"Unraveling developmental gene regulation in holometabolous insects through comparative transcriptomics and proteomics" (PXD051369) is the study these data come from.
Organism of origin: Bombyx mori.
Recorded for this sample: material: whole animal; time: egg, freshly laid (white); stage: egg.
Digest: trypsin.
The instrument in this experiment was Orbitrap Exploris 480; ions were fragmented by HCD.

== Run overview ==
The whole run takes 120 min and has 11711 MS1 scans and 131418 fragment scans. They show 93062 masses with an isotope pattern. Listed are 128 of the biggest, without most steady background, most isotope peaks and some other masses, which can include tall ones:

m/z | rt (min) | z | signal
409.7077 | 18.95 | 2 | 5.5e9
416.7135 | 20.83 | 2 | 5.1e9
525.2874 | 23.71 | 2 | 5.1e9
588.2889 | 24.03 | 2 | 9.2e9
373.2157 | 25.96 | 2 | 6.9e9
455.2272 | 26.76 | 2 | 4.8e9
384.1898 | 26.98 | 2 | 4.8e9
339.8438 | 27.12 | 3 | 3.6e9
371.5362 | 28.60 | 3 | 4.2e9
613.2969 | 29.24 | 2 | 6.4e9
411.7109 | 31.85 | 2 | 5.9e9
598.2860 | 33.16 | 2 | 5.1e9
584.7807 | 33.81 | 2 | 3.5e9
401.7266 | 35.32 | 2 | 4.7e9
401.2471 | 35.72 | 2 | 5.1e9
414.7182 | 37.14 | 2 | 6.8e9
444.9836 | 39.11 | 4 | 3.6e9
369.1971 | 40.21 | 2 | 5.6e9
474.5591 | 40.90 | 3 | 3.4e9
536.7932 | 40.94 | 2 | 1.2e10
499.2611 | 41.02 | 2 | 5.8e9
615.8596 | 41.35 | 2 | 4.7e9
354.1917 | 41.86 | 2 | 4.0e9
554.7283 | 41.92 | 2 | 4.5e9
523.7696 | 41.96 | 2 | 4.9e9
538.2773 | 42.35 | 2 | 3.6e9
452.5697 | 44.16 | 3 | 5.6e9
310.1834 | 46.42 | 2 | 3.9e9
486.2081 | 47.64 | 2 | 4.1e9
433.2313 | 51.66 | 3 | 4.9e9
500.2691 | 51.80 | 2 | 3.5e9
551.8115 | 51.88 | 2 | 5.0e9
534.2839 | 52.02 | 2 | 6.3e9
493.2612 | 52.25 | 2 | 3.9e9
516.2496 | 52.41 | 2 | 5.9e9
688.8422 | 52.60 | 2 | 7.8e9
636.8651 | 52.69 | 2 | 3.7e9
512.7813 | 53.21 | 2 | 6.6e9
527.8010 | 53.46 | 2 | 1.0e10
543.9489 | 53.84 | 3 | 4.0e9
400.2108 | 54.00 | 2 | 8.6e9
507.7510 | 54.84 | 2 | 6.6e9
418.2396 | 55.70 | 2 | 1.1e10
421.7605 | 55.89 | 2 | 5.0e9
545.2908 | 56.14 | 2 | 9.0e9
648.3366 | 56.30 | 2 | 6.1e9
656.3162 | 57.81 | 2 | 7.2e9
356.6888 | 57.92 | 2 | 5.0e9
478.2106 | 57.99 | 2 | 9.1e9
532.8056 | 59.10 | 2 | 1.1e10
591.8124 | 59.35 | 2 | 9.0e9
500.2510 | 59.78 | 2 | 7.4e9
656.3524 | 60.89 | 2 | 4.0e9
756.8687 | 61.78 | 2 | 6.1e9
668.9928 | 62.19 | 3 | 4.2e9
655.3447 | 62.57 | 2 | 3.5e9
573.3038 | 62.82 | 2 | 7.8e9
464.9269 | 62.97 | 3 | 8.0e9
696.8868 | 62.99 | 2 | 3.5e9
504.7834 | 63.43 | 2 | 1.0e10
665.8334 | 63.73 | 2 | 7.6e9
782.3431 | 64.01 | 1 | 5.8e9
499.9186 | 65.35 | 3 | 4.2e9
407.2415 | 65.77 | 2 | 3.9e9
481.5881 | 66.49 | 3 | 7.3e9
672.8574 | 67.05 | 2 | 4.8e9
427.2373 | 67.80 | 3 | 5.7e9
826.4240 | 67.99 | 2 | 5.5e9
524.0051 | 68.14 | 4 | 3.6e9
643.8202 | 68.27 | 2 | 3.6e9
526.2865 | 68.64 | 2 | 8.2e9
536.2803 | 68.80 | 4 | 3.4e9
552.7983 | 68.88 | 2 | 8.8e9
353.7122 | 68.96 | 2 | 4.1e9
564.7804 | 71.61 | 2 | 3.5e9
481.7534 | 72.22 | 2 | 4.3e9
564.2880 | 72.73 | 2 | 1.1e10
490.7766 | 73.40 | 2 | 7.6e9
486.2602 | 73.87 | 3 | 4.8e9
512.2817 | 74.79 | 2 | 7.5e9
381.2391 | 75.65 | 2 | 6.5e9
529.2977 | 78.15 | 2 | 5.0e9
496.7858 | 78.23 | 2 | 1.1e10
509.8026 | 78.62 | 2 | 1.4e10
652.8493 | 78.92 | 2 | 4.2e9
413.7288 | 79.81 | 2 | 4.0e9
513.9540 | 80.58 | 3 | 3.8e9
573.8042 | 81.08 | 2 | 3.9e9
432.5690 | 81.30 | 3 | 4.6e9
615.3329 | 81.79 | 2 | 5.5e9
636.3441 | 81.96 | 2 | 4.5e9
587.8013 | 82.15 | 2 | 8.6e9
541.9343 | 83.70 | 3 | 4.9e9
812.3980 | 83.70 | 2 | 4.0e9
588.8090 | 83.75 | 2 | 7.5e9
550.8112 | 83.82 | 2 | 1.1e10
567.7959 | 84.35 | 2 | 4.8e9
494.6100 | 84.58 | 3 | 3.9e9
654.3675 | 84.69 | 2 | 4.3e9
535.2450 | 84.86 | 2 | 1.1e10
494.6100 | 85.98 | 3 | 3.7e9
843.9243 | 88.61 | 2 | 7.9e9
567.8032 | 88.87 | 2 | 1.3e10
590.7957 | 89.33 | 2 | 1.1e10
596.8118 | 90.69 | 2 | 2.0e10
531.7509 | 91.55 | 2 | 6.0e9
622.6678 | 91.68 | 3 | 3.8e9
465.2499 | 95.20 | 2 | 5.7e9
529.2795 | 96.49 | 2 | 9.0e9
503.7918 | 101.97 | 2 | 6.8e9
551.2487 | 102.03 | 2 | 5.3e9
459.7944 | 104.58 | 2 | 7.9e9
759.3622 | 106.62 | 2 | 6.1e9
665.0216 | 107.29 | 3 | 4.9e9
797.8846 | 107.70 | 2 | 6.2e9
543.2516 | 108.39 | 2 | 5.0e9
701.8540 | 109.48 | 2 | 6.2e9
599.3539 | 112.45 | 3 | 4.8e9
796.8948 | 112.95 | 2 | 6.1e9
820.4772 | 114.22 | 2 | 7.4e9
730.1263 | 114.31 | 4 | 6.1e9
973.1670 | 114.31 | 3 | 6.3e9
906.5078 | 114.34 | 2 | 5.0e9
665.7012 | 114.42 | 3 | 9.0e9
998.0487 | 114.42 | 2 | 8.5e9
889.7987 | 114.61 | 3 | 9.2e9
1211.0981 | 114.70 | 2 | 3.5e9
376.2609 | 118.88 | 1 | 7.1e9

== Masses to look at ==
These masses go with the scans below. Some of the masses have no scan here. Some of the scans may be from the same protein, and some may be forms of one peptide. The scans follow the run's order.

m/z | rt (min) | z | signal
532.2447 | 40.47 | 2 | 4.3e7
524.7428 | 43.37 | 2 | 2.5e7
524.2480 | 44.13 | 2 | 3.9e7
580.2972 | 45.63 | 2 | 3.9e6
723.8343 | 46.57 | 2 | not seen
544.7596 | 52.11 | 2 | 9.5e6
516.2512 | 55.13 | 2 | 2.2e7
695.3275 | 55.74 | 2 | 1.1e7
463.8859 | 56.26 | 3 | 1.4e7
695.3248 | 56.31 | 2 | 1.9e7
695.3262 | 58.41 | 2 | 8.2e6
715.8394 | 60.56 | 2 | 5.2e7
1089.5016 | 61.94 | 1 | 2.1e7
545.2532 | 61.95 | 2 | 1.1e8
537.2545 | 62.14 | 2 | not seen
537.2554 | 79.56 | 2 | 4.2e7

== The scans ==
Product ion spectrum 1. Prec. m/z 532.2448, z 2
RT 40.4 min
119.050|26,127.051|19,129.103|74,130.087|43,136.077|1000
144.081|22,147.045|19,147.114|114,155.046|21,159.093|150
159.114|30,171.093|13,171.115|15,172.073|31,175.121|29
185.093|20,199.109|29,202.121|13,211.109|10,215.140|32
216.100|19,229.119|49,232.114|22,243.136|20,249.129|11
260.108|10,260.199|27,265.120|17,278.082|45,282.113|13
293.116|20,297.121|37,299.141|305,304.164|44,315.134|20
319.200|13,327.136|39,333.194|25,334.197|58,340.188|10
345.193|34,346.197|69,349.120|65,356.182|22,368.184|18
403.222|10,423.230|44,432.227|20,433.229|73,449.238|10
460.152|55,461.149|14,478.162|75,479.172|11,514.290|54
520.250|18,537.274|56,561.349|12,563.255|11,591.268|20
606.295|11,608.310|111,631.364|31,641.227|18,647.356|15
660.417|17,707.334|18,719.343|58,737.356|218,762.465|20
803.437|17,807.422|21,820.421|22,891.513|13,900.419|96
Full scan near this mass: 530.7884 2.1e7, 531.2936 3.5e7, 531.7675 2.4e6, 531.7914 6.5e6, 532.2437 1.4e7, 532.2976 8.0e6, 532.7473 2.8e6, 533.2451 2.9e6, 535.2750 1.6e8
Peak labels: 136.077 [imm Y], 299.141 [a2], 737.356 [y6], 147.114 [y1], 608.310 [y5], 900.419 [y7], 478.162 [int(EANM(diox))], 129.103 [y1-18], 349.120 [int(ANM(diox))], 719.343 [y6-18], 537.274 [y4], 278.082 [int(NM(diox))], 423.230 [y3], 130.087 [y1-17], 327.136 [b2], 297.121 [int(EAN-18)], 260.199 [y2], 293.116 [int(YE)], 315.134 [int(EAN)], 520.250 [y4-17], 265.120 [int(YE-28)]
ID: YYEANM(diox)IK (confidence 90%)

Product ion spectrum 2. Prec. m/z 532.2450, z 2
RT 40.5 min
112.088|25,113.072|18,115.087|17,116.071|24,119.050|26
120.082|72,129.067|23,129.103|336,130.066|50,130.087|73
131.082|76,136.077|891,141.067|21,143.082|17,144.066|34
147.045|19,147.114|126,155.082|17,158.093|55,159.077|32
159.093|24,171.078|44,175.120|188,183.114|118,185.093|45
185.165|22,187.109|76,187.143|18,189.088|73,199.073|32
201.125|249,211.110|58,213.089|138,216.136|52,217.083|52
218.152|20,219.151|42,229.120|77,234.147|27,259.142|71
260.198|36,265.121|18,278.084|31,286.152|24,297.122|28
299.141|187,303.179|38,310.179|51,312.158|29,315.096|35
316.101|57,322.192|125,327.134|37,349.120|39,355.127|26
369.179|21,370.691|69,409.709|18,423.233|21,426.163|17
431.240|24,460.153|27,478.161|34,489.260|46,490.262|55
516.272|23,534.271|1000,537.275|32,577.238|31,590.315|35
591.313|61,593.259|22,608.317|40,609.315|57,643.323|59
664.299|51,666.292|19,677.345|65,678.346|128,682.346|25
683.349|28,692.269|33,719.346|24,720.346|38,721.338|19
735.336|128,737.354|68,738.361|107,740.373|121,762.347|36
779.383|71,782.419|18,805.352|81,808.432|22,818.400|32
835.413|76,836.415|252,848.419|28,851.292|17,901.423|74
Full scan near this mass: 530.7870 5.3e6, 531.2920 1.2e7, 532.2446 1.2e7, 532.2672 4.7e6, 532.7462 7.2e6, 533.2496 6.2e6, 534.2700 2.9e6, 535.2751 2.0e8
Same precursor as scan 1 and at about the same time. Recurring here: scan 1's b2, y1, y2, y3, y4, y5 and y6.
Peak labels: 136.077 [imm Y], 129.103 [y1-18], 299.141 [a2], 147.114 [y1], 130.087 [y1-17], 737.354 [y6], 608.317 [y5], 349.120 [int(ANM(diox))], 327.134 [b2], 260.198 [y2], 478.161 [int(EANM(diox))], 537.275 [y4], 719.346 [y6-18], 369.179 [y6(2+)], 423.233 [y3]
ID: YYEANM(diox)IK (confidence 75%) / something unlisted (confidence 25%)

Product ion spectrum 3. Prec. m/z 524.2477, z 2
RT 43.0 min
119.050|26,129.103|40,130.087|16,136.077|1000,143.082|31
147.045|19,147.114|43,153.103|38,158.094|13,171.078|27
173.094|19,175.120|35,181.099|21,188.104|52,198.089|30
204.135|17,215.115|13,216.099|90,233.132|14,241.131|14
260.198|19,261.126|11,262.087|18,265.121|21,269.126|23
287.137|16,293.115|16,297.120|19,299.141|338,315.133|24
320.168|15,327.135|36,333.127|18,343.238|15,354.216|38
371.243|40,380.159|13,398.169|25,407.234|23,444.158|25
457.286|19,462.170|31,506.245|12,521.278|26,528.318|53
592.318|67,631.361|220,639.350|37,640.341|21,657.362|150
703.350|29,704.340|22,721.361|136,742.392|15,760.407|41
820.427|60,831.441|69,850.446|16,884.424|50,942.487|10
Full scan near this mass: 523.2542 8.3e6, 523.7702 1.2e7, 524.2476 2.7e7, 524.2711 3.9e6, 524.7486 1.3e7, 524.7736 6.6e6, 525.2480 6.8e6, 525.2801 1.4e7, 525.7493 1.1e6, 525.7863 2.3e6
Compared with scan 1, this peptide measures about 15.99 Da lighter. Recurring here: that scan's b2, y1 and y2. Shifted by that mass: that scan's y3 to 407.234, y4 to 521.278, y5 to 592.318, y6 to 721.361, y7 to 884.424.
Peak labels: 136.077 [imm Y], 299.141 [a2], 657.362 [y6-64], 721.361 [y6], 592.318 [y5], 820.427 [y7-64], 528.318 [y5-64], 884.424 [y7], 147.114 [y1], 129.103 [y1-18], 327.135 [b2], 462.170 [int(EANM(ox))], 703.350 [y6-18], 521.278 [y4], 315.133 [int(EAN)], 407.234 [y3], 704.340 [y6-17], 265.121 [int(YE-28)], 260.198 [y2], 297.120 [int(EAN-18)], 262.087 [int(NM(ox))], 333.127 [int(ANM(ox))], 293.115 [int(YE)], 130.087 [y1-17], 343.238 [y3-64]
ID: YYEANM(ox)IK (confidence 99%)
Probably co-isolated: NTAEPYPVR [z=2] - 175.120 [y1], 216.099 [b2], 287.137 [b3], 371.243 [y3], 631.361 [y5], 760.407 [y6], 831.441 [y7]

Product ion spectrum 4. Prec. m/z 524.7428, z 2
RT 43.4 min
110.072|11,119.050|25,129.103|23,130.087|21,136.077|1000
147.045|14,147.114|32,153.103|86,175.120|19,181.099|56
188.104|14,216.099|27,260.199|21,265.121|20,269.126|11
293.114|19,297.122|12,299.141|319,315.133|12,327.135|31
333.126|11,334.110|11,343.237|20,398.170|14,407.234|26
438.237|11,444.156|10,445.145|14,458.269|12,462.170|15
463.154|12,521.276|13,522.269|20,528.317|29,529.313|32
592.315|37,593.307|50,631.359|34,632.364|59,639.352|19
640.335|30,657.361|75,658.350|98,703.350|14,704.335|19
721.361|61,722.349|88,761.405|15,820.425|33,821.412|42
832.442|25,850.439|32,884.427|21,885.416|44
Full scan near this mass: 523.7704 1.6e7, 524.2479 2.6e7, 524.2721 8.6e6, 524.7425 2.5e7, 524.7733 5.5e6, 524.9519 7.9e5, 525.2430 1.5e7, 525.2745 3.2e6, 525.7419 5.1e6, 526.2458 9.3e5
Relative to scan 3, this peptide measures about 0.99 Da heavier. Shared peaks include scan 3's b2, y1, y2 and y3. Shifted by that mass: scan 3's y4 to 522.269, y5 to 593.307, y6 to 722.349, y7 to 885.416.
Peak labels: 136.077 [imm Y], 299.141 [a2], 658.350 [y6-64], 722.349 [y6], 593.307 [y5], 885.416 [y7], 821.412 [y7-64], 147.114 [y1], 327.135 [b2], 407.234 [y3], 129.103 [y1-18], 260.199 [y2], 130.087 [y1-17], 522.269 [y4], 265.121 [int(YE-28)], 343.237 [y3-64], 704.335 [y6-18], 293.114 [int(YE)], 458.269 [y4-64], 463.154 [int(EAN(deam)M(ox))], 334.110 [int(AN(deam)M(ox))]
ID: YYEAN(deam)M(ox)IK (confidence 80%) / YYEANM(ox)IK with an M+1 precursor (confidence 10%)

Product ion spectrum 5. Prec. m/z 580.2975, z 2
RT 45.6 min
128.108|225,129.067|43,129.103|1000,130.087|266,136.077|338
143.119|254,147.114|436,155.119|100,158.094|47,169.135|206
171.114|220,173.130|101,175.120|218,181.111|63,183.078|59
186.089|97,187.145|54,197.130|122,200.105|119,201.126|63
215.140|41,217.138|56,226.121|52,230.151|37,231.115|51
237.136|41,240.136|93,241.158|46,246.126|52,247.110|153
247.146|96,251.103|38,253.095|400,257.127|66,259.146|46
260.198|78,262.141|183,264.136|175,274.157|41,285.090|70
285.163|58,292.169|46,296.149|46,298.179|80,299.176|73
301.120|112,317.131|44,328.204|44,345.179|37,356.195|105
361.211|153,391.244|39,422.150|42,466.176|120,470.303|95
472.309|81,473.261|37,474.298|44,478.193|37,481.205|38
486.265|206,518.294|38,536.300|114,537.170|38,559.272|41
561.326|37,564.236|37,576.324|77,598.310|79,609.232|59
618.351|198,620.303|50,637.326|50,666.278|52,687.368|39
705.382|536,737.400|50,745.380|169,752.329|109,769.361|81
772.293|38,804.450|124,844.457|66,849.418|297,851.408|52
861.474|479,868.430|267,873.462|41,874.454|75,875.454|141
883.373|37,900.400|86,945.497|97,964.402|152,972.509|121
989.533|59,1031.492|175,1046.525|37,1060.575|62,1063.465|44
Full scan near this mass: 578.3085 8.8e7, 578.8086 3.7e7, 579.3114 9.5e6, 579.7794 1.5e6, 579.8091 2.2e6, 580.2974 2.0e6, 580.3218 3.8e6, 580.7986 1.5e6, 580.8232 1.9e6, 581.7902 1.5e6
Peak labels: 129.103 [y1-18], 147.114 [y1], 136.077 [imm Y], 868.430 [y7], 130.087 [y1-17], 1031.492 [y8], 752.329 [b6-17], 900.400 [b7], 769.361 [b6], 260.198 [y2], 576.324 [y5], 851.408 [y7-17], 292.169 [b2], 274.157 [b2-18], 687.368 [y6-18], 391.244 [y3], 883.373 [b7-17]
ID: KYYEANMIK (confidence 99%)

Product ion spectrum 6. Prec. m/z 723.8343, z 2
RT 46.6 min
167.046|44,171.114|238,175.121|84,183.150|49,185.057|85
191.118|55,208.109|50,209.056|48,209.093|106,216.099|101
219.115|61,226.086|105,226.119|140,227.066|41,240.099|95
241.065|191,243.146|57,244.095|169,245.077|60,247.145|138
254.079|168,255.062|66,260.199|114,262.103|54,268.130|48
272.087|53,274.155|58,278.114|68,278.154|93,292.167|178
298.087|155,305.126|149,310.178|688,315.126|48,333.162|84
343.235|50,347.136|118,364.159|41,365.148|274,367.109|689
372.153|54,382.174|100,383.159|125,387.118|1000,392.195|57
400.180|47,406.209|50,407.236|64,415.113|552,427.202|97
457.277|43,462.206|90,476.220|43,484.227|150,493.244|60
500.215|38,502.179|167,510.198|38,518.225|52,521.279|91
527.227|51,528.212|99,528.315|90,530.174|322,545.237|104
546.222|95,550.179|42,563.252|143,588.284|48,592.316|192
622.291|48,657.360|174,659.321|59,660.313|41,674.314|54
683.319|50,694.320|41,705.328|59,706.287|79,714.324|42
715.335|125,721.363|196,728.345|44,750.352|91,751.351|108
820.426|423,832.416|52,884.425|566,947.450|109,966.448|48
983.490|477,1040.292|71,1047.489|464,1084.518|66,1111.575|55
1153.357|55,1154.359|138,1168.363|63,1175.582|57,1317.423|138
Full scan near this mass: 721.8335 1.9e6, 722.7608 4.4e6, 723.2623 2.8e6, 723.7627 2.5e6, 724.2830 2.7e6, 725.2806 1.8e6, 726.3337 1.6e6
Compared with scan 3, this peptide measures about 399.17 Da heavier. Recurring here: that scan's y2, y3, y4, y5, y6 and y7.
Peak labels: 884.425 [y7], 983.490 [y8-64], 1047.489 [y8], 820.426 [y7-64], 721.363 [y6], 592.316 [y5], 657.360 [y6-64], 244.095 [a2], 254.079 [b2-18], 563.252 [b4], 383.159 [b3-17], 260.199 [y2], 545.237 [b4-18], 382.174 [b3-18], 546.222 [b4-17], 521.279 [y4], 528.315 [y5-64], 255.062 [b2-17], 407.236 [y3], 1175.582 [y9], 272.087 [b2], 406.209 [int(NKY)], 343.235 [y3-64], 457.277 [y4-64]
ID: (ac)-DNKYYEANM(ox)IK (confidence 75%) / something unlisted (confidence 25%)

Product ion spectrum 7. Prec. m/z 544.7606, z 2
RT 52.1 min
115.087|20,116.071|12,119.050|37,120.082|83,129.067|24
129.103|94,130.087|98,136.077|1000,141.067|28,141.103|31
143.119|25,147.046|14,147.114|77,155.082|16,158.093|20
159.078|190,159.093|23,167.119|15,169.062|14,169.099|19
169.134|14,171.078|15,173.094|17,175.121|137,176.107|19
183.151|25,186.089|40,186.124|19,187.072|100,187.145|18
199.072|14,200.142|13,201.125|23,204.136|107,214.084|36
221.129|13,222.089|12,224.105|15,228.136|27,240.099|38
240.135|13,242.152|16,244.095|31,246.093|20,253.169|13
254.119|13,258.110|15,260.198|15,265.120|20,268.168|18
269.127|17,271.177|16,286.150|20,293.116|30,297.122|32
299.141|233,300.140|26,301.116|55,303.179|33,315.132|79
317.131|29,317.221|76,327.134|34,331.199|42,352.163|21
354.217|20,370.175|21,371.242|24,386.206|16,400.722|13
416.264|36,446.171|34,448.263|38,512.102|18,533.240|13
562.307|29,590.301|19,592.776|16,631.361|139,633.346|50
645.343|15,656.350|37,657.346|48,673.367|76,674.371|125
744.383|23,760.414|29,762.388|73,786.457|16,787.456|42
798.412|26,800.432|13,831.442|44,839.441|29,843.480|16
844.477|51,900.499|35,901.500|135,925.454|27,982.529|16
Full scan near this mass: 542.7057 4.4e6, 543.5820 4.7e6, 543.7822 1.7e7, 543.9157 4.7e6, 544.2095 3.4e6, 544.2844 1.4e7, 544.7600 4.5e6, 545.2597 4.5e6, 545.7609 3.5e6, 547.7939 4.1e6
Against scan 1, this peptide measures about 25.03 Da heavier. Recurring here: scan 1's b2, y1 and y2. Moved by the same mass: that scan's y3 to 448.263, y4 to 562.307, y5 to 633.346, y6 to 762.388, y7 to 925.454.
Peak labels: 136.077 [imm Y], 299.141 [a2], 130.087 [y1-17], 129.103 [y1-18], 315.132 [int(EAN)], 147.114 [y1], 762.388 [y6], 633.346 [y5], 448.263 [y3], 327.134 [b2], 297.122 [int(EAN-18)], 562.307 [y4], 925.454 [y7], 744.383 [y6-18], 260.198 [y2]
ID: YYEANM(cam)IK (confidence 70%) / something unlisted (confidence 30%)

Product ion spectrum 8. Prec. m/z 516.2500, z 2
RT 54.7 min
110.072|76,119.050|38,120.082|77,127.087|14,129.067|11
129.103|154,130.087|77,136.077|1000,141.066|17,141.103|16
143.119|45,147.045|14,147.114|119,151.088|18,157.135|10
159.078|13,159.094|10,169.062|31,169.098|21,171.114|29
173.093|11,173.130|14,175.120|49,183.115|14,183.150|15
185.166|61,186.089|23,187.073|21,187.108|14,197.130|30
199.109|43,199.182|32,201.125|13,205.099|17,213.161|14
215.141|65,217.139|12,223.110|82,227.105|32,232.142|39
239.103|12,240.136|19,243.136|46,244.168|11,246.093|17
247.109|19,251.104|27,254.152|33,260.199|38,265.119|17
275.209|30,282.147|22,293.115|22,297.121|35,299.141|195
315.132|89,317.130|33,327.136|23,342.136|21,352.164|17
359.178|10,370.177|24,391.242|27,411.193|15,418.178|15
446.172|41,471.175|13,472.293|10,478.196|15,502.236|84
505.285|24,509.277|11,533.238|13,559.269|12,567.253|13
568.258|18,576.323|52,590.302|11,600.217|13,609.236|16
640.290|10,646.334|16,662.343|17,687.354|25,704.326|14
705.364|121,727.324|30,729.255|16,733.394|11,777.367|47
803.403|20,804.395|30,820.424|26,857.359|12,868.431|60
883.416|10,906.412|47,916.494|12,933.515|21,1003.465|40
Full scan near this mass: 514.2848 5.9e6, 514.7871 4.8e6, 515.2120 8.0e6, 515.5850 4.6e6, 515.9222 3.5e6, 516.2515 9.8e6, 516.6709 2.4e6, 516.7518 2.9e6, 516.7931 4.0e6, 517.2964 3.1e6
Relative to scan 3, this peptide measures about 16.00 Da lighter. The peaks in common include scan 3's b2, y1 and y2. Shifted by that mass: scan 3's y3 to 391.242, y4 to 505.285, y5 to 576.323, y6 to 705.364, y7 to 868.431.
Peak labels: 136.077 [imm Y], 299.141 [a2], 129.103 [y1-18], 705.364 [y6], 147.114 [y1], 315.132 [int(EAN)], 130.087 [y1-17], 868.431 [y7], 576.323 [y5], 446.172 [int(EANM)], 260.199 [y2], 297.121 [int(EAN-18)], 317.130 [int(ANM)], 391.242 [y3], 687.354 [y6-18], 505.285 [y4], 327.136 [b2], 186.089 [int(AN)], 293.115 [int(YE)], 246.093 [int(NM)], 265.119 [int(YE-28)], 478.196 [int(YEAN)], 359.178 [int(NMI)]
ID: YYEANMIK (confidence 99%)

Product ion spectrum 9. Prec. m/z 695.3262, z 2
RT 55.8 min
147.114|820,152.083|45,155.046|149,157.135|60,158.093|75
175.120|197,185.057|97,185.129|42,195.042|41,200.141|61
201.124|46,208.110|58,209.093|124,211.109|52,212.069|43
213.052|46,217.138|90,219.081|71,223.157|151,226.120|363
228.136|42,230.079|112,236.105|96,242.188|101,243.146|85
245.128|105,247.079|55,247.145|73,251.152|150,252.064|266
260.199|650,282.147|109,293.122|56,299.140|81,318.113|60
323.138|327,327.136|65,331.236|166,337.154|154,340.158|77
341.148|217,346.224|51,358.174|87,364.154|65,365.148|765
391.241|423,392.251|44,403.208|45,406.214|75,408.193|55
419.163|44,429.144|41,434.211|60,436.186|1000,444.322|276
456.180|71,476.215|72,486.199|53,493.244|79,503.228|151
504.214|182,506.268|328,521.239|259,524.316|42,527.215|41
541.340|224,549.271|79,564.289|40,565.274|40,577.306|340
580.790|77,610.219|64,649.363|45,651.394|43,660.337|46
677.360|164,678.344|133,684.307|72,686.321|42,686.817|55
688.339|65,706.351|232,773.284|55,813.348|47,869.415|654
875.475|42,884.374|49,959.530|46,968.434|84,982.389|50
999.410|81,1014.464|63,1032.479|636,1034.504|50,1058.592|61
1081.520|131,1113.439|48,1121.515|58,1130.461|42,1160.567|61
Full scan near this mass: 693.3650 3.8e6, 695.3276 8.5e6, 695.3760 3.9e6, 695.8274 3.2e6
Against scan 5, the neutral mass is about 230.06 Da heavier. The peaks in common include that scan's y1, y2 and y3. Moved by the same mass: that scan's b6 to 999.410 (b8 here), b7 to 1130.461 (b9 here).
Peak labels: 147.114 [y1], 869.415 [y7], 260.199 [y2], 1032.479 [y8], 391.241 [y3], 577.306 [y5], 506.268 [y4], 521.239 [b4], 706.351 [y6], 341.148 [b3-17], 504.214 [b4-17], 503.228 [b4-18], 230.079 [b2], 242.188 [y2-18], 358.174 [b3], 243.146 [int(NK)], 299.140 [int(YY-28)], 999.410 [b8], 493.244 [a4], 580.790 [y9(2+)], 406.214 [int(NKY)], 684.307 [b5], 219.081 [int(N(deam)M-28)], 456.180 [int(YYE)], 364.154 [int(YEA)], 688.339 [y6-18], 327.136 [int(YY)], 1014.464 [y8-18], 1160.567 [y9], 318.113 [int(AN(deam)M)], 686.817 [prec-17(2+)], 247.079 [int(N(deam)M)], 982.389 [b8-17], 813.348 [b6], 213.052 [b2-17], 212.069 [b2-18], 1130.461 [b9], 686.321 [prec-18(2+)], 527.215 [int(YYEA)]
ID: DNKYYEAN(deam)MIK (confidence 99%)

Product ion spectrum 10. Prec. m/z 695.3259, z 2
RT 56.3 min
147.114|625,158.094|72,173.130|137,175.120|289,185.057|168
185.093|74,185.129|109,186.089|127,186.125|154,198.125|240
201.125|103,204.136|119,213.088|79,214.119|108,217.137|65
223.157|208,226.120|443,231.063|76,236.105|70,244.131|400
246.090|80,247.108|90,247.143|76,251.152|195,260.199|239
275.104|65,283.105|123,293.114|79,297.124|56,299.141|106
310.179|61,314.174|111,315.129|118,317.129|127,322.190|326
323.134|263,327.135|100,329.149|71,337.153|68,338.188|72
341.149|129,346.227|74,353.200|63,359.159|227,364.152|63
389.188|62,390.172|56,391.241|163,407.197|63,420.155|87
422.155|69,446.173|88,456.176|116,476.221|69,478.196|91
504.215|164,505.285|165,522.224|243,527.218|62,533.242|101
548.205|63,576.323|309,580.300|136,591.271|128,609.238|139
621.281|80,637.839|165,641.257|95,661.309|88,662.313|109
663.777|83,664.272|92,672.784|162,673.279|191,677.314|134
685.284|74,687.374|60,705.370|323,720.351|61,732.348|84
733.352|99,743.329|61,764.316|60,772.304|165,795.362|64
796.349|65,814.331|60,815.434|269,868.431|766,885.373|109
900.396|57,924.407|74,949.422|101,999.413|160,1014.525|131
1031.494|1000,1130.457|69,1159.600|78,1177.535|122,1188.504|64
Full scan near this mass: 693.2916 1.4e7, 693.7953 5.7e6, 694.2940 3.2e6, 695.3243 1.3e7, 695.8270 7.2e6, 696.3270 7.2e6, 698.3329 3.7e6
Same precursor as scan 9. A modification may sit on another residue here, which would move the fragments between the two sites. The peaks in common include scan 9's b8, b9, y1, y2 and y3.
Peak labels: 1031.494 [y8], 868.431 [y7], 147.114 [y1], 705.370 [y6], 576.323 [y5], 522.224 [b4], 260.199 [y2], 359.159 [b3], 505.285 [y4], 504.215 [b4-18], 391.241 [y3], 999.413 [b8], 580.300 [y9(2+)], 341.149 [b3-18], 317.129 [int(ANM)], 885.373 [b7], 478.196 [int(YEAN)], 446.173 [int(EANM)], 1159.600 [y9], 231.063 [b2], 685.284 [b5], 1130.457 [b9], 364.152 [int(YEA)], 407.197 [int(N(deam)KY)], 527.218 [int(YYEA)], 814.331 [b6]
ID: DN(deam)KYYEANMIK (confidence 98%)

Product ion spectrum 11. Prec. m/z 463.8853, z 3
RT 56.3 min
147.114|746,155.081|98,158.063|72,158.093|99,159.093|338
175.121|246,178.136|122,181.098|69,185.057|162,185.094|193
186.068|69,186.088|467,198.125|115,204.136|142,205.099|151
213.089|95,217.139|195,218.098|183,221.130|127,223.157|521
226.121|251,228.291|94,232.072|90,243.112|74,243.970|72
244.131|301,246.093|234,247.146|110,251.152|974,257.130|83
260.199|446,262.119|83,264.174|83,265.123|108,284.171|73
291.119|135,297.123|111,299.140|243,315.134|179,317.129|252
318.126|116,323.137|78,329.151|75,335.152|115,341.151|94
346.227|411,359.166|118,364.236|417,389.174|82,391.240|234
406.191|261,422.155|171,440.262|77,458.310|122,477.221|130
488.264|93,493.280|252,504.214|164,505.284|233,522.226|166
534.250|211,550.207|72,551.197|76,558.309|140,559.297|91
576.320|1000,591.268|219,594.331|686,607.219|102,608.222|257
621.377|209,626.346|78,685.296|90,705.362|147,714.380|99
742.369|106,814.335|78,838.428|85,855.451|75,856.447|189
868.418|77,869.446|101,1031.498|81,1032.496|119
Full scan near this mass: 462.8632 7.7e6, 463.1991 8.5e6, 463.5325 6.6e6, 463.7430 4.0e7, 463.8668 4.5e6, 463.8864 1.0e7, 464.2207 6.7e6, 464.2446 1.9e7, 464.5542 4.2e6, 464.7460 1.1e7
Same neutral mass as scan 10, in a different charge state and at about the same time. Shared peaks include that scan's y1, y2, y3, y4, y5, y6, y7 and y8.
Peak labels: 576.320 [y5], 147.114 [y1], 260.199 [y2], 317.129 [int(ANM)], 391.240 [y3], 505.284 [y4], 315.134 [int(EAN)], 522.226 [b4], 504.214 [b4-18], 705.362 [y6], 359.166 [b3], 297.123 [int(EAN-18)], 341.151 [b3-18], 488.264 [y4-17], 559.297 [y5-17], 685.296 [b5], 1031.498 [y8], 814.335 [b6], 868.418 [y7]
ID: DN(deam)KYYEANMIK (confidence 98%)

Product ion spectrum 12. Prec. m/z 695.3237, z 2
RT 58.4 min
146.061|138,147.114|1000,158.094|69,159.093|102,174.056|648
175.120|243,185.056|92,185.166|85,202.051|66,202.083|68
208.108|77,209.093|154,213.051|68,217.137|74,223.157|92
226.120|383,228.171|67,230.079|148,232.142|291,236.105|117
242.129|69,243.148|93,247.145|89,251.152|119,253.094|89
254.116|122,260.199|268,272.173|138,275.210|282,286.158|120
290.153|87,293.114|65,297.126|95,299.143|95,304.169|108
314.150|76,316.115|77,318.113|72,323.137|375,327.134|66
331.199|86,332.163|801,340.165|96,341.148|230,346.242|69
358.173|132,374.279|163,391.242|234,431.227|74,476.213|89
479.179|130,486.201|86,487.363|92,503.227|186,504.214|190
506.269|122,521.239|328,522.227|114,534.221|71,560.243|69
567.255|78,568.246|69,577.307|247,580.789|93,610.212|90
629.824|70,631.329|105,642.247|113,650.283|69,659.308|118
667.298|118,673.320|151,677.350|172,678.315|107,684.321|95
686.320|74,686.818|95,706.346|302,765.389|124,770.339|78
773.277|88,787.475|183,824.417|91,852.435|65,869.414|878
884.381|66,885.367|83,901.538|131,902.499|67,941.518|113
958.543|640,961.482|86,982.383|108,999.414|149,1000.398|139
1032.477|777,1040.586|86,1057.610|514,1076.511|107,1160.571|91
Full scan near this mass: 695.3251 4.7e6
Same neutral mass as scan 11, at another charge, but 2 min later. A modification may sit on another residue here, which would move the fragments between the two sites. The peaks in common include that scan's y1, y2 and y3.
Peak labels: 147.114 [y1], 869.414 [y7], 1032.477 [y8], 521.239 [b4], 706.346 [y6], 260.199 [y2], 577.307 [y5], 391.242 [y3], 341.148 [b3-17], 504.214 [b4-17], 503.227 [b4-18], 999.414 [b8], 230.079 [b2], 358.173 [b3], 479.179 [int(YEAN(deam))], 506.269 [y4], 982.383 [b8-17], 340.165 [b3-18], 686.818 [prec-17(2+)], 580.789 [y9(2+)], 1160.571 [y9], 316.115 [int(EAN(deam))], 686.320 [prec-18(2+)], 318.113 [int(AN(deam)M)], 202.083 [a2], 213.051 [b2-17], 884.381 [b7]
ID: DNKYYEAN(deam)MIK (confidence 99%)

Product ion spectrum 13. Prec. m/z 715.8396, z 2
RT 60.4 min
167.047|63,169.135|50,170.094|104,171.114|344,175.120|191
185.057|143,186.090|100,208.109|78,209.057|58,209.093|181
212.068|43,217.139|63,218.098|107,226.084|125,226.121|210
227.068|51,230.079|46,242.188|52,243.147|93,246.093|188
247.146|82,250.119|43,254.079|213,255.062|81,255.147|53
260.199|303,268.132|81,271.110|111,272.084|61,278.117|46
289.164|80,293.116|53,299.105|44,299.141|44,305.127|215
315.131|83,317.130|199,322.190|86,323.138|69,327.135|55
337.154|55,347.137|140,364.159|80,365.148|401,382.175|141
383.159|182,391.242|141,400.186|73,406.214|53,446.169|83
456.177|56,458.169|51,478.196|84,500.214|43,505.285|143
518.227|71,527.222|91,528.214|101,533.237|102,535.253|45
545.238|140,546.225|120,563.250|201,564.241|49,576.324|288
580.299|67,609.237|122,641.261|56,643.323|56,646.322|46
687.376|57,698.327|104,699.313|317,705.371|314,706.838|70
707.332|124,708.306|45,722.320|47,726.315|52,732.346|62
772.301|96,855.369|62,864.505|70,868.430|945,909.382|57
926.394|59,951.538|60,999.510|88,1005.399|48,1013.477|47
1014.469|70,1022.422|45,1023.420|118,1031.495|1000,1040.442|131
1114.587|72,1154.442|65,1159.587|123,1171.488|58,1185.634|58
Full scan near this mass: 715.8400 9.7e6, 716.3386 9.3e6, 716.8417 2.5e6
Against scan 9, this peptide measures about 41.03 Da heavier. Shared peaks include scan 9's y2 and y3. Moved by the same mass: that scan's b8 to 1040.442, b9 to 1171.488.
Peak labels: 1031.495 [y8], 868.430 [y7], 705.371 [y6], 260.199 [y2], 576.324 [y5], 254.079 [b2-18], 563.250 [b4], 317.130 [int(ANM)], 246.093 [int(NM)], 383.159 [b3-17], 505.285 [y4], 382.175 [b3-18], 391.242 [y3], 545.238 [b4-18], 1040.442 [b8], 707.332 [prec-17(2+)], 1159.587 [y9], 546.225 [b4-17], 1023.420 [b8-17], 218.098 [int(NM-28)], 186.090 [int(AN)], 243.147 [int(NK)], 527.222 [int(YYEA)], 478.196 [int(YEAN)], 315.131 [int(EAN)], 255.062 [b2-17], 400.186 [b3], 1014.469 [y8-17], 706.838 [prec-18(2+)], 580.299 [y9(2+)], 1154.442 [b9-17], 855.369 [b6], 926.394 [b7], 1171.488 [b9], 456.177 [int(YYE)], 327.135 [int(YY)], 406.214 [int(NKY)], 293.116 [int(YE)], 726.315 [b5], 242.188 [y2-18], 1013.477 [y8-18], 708.306 [b5-18], 1022.422 [b8-18], 535.253 [a4], 299.141 [int(YY-28)]
ID: (ac)-DNKYYEANMIK (confidence 85%) / something unlisted (confidence 15%)

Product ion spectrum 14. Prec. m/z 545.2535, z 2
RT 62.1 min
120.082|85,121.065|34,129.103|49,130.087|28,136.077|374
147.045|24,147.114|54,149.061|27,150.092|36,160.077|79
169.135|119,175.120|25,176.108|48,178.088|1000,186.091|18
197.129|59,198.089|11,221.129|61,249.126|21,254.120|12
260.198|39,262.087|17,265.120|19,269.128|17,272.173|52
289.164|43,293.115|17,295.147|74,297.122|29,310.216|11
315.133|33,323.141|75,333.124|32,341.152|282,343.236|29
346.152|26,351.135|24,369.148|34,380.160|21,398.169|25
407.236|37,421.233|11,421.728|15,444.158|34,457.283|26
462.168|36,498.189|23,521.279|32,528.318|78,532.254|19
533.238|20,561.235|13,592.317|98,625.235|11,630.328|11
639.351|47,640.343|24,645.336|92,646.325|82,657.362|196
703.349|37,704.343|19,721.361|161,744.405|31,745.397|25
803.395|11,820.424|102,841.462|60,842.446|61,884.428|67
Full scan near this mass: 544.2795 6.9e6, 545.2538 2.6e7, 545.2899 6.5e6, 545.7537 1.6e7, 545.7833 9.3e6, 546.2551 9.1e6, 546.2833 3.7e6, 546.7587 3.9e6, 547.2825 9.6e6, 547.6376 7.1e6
Relative to scan 3, the neutral mass is about 42.01 Da heavier. The peaks in common include scan 3's y1, y2, y3, y4, y5, y6 and y7. Moved by the same mass: that scan's b2 to 369.148.
Peak labels: 178.088 [a1], 136.077 [imm Y], 341.152 [a2], 657.362 [y6-64], 721.361 [y6], 820.424 [y7-64], 592.317 [y5], 528.318 [y5-64], 884.428 [y7], 147.114 [y1], 129.103 [y1-18], 260.198 [y2], 703.349 [y6-18], 407.236 [y3], 462.168 [int(EANM(ox))], 369.148 [b2], 315.133 [int(EAN)], 521.279 [y4], 333.124 [int(ANM(ox))], 297.122 [int(EAN-18)], 343.236 [y3-64], 130.087 [y1-17], 457.283 [y4-64], 351.135 [b2-18], 498.189 [b3], 265.120 [int(YE-28)], 262.087 [int(NM(ox))], 293.115 [int(YE)]
ID: (ac)-YYEANM(ox)IK (confidence 85%) / something unlisted (confidence 15%)

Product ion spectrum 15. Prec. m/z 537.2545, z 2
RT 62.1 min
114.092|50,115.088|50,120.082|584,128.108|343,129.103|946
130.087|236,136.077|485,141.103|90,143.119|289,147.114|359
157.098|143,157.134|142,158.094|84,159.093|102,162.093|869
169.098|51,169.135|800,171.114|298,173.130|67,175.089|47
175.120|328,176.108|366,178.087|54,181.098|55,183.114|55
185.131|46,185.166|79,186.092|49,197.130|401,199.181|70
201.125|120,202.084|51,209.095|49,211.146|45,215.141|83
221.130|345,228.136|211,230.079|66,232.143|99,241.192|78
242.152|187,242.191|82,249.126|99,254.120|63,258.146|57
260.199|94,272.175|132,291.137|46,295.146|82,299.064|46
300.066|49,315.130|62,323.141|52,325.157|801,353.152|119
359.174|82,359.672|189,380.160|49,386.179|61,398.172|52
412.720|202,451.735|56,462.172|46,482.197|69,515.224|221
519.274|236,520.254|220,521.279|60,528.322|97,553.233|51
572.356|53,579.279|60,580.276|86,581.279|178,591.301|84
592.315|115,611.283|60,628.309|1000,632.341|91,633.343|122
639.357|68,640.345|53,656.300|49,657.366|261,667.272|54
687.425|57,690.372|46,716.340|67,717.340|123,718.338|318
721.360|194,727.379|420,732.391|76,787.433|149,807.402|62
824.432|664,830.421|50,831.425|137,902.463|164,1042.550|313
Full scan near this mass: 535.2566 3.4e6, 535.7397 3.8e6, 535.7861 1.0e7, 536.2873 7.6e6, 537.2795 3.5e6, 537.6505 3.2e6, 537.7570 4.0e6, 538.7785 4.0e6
Relative to scan 3, the neutral mass is about 26.01 Da heavier. Recurring here: that scan's y1, y2, y4, y5 and y6. Moved by the same mass: that scan's b2 to 353.152.
Peak labels: 129.103 [y1-18], 162.093 [a1], 325.157 [a2], 136.077 [imm Y], 147.114 [y1], 657.366 [y6-64], 130.087 [y1-17], 721.360 [y6], 353.152 [b2], 592.315 [y5], 528.322 [y5-64], 260.199 [y2], 482.197 [b3], 315.130 [int(EAN)], 521.279 [y4], 667.272 [b5], 553.233 [b4], 462.172 [int(EANM(ox))]
ID: (+26)-YYEANM(ox)IK (confidence 75%) / something unlisted (confidence 25%)

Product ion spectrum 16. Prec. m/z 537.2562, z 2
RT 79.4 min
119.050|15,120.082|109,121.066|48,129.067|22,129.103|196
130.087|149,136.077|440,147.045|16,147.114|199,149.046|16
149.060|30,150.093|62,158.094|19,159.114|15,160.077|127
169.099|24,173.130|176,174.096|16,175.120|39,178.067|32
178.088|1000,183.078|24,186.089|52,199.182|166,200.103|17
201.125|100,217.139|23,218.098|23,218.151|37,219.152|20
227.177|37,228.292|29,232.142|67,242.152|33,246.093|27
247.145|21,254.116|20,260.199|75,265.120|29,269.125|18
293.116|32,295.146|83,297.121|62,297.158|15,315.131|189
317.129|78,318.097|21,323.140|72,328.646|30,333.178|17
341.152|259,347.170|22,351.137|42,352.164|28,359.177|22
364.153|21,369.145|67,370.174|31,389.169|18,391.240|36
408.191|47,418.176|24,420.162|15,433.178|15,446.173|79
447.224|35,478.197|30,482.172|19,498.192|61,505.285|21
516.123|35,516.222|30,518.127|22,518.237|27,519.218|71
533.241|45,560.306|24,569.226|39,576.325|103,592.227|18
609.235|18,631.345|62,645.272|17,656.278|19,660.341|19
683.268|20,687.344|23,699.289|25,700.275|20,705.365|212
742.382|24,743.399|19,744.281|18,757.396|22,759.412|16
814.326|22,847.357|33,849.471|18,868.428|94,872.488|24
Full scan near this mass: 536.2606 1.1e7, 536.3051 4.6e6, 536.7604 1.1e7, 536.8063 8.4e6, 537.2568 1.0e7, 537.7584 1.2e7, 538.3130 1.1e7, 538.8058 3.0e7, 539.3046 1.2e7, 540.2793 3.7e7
Relative to scan 14, the neutral mass is about 15.99 Da lighter. The peaks in common include that scan's b2, b3, y1 and y2. Shifted by that mass: scan 14's y3 to 391.240, y4 to 505.285, y5 to 576.325, y6 to 705.365, y7 to 868.428.
Peak labels: 178.088 [a1], 136.077 [imm Y], 341.152 [a2], 705.365 [y6], 147.114 [y1], 129.103 [y1-18], 315.131 [int(EAN)], 130.087 [y1-17], 576.325 [y5], 868.428 [y7], 446.173 [int(EANM)], 317.129 [int(ANM)], 260.199 [y2], 369.145 [b2], 297.121 [int(EAN-18)], 498.192 [b3], 186.089 [int(AN)], 351.137 [b2-18], 569.226 [b4], 391.240 [y3], 293.116 [int(YE)], 478.197 [int(YEAN)], 265.120 [int(YE-28)], 246.093 [int(NM)], 218.098 [int(NM-28)], 687.344 [y6-18], 359.177 [int(NMI)], 814.326 [b6], 364.153 [int(YEA)], 505.285 [y4], 683.268 [b5], 158.094 [int(AN-28)]
ID: (ac)-YYEANMIK (confidence 85%) / something unlisted (confidence 15%)

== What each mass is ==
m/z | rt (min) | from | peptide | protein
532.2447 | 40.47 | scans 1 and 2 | YYEANM(diox)IK | VG
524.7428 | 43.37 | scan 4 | YYEAN(deam)M(ox)IK (uncertain) | VG
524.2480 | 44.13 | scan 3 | YYEANM(ox)IK | VG
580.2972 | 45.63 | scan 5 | KYYEANMIK | VG
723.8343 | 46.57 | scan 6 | (ac)-DNKYYEANM(ox)IK (uncertain) | VG, if the peptide is right
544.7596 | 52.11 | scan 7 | YYEANM(cam)IK (uncertain) | VG, if the peptide is right
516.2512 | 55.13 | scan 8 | YYEANMIK | VG
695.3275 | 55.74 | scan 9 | DNKYYEAN(deam)MIK | VG
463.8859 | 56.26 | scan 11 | DN(deam)KYYEANMIK | VG
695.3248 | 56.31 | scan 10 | DN(deam)KYYEANMIK | VG
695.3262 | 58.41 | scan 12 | DNKYYEAN(deam)MIK | VG
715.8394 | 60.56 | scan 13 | (ac)-DNKYYEANMIK | VG
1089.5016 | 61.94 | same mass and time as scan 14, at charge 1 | (ac)-YYEANM(ox)IK | VG
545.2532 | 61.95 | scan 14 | (ac)-YYEANM(ox)IK | VG
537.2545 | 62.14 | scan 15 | (+26)-YYEANM(ox)IK (uncertain) | VG, if the peptide is right
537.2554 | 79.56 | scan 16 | (ac)-YYEANMIK | VG

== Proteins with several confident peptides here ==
- Scans 1, 3, 4, 5, 8, 9, 10, 11, 12, 13, 14 and 16: 3 peptides of Vitellogenin (VG, Q27309). These scans cover residues 969-979 of its 1782 residues. Scans 2, 6, 7 and 15 may belong here too.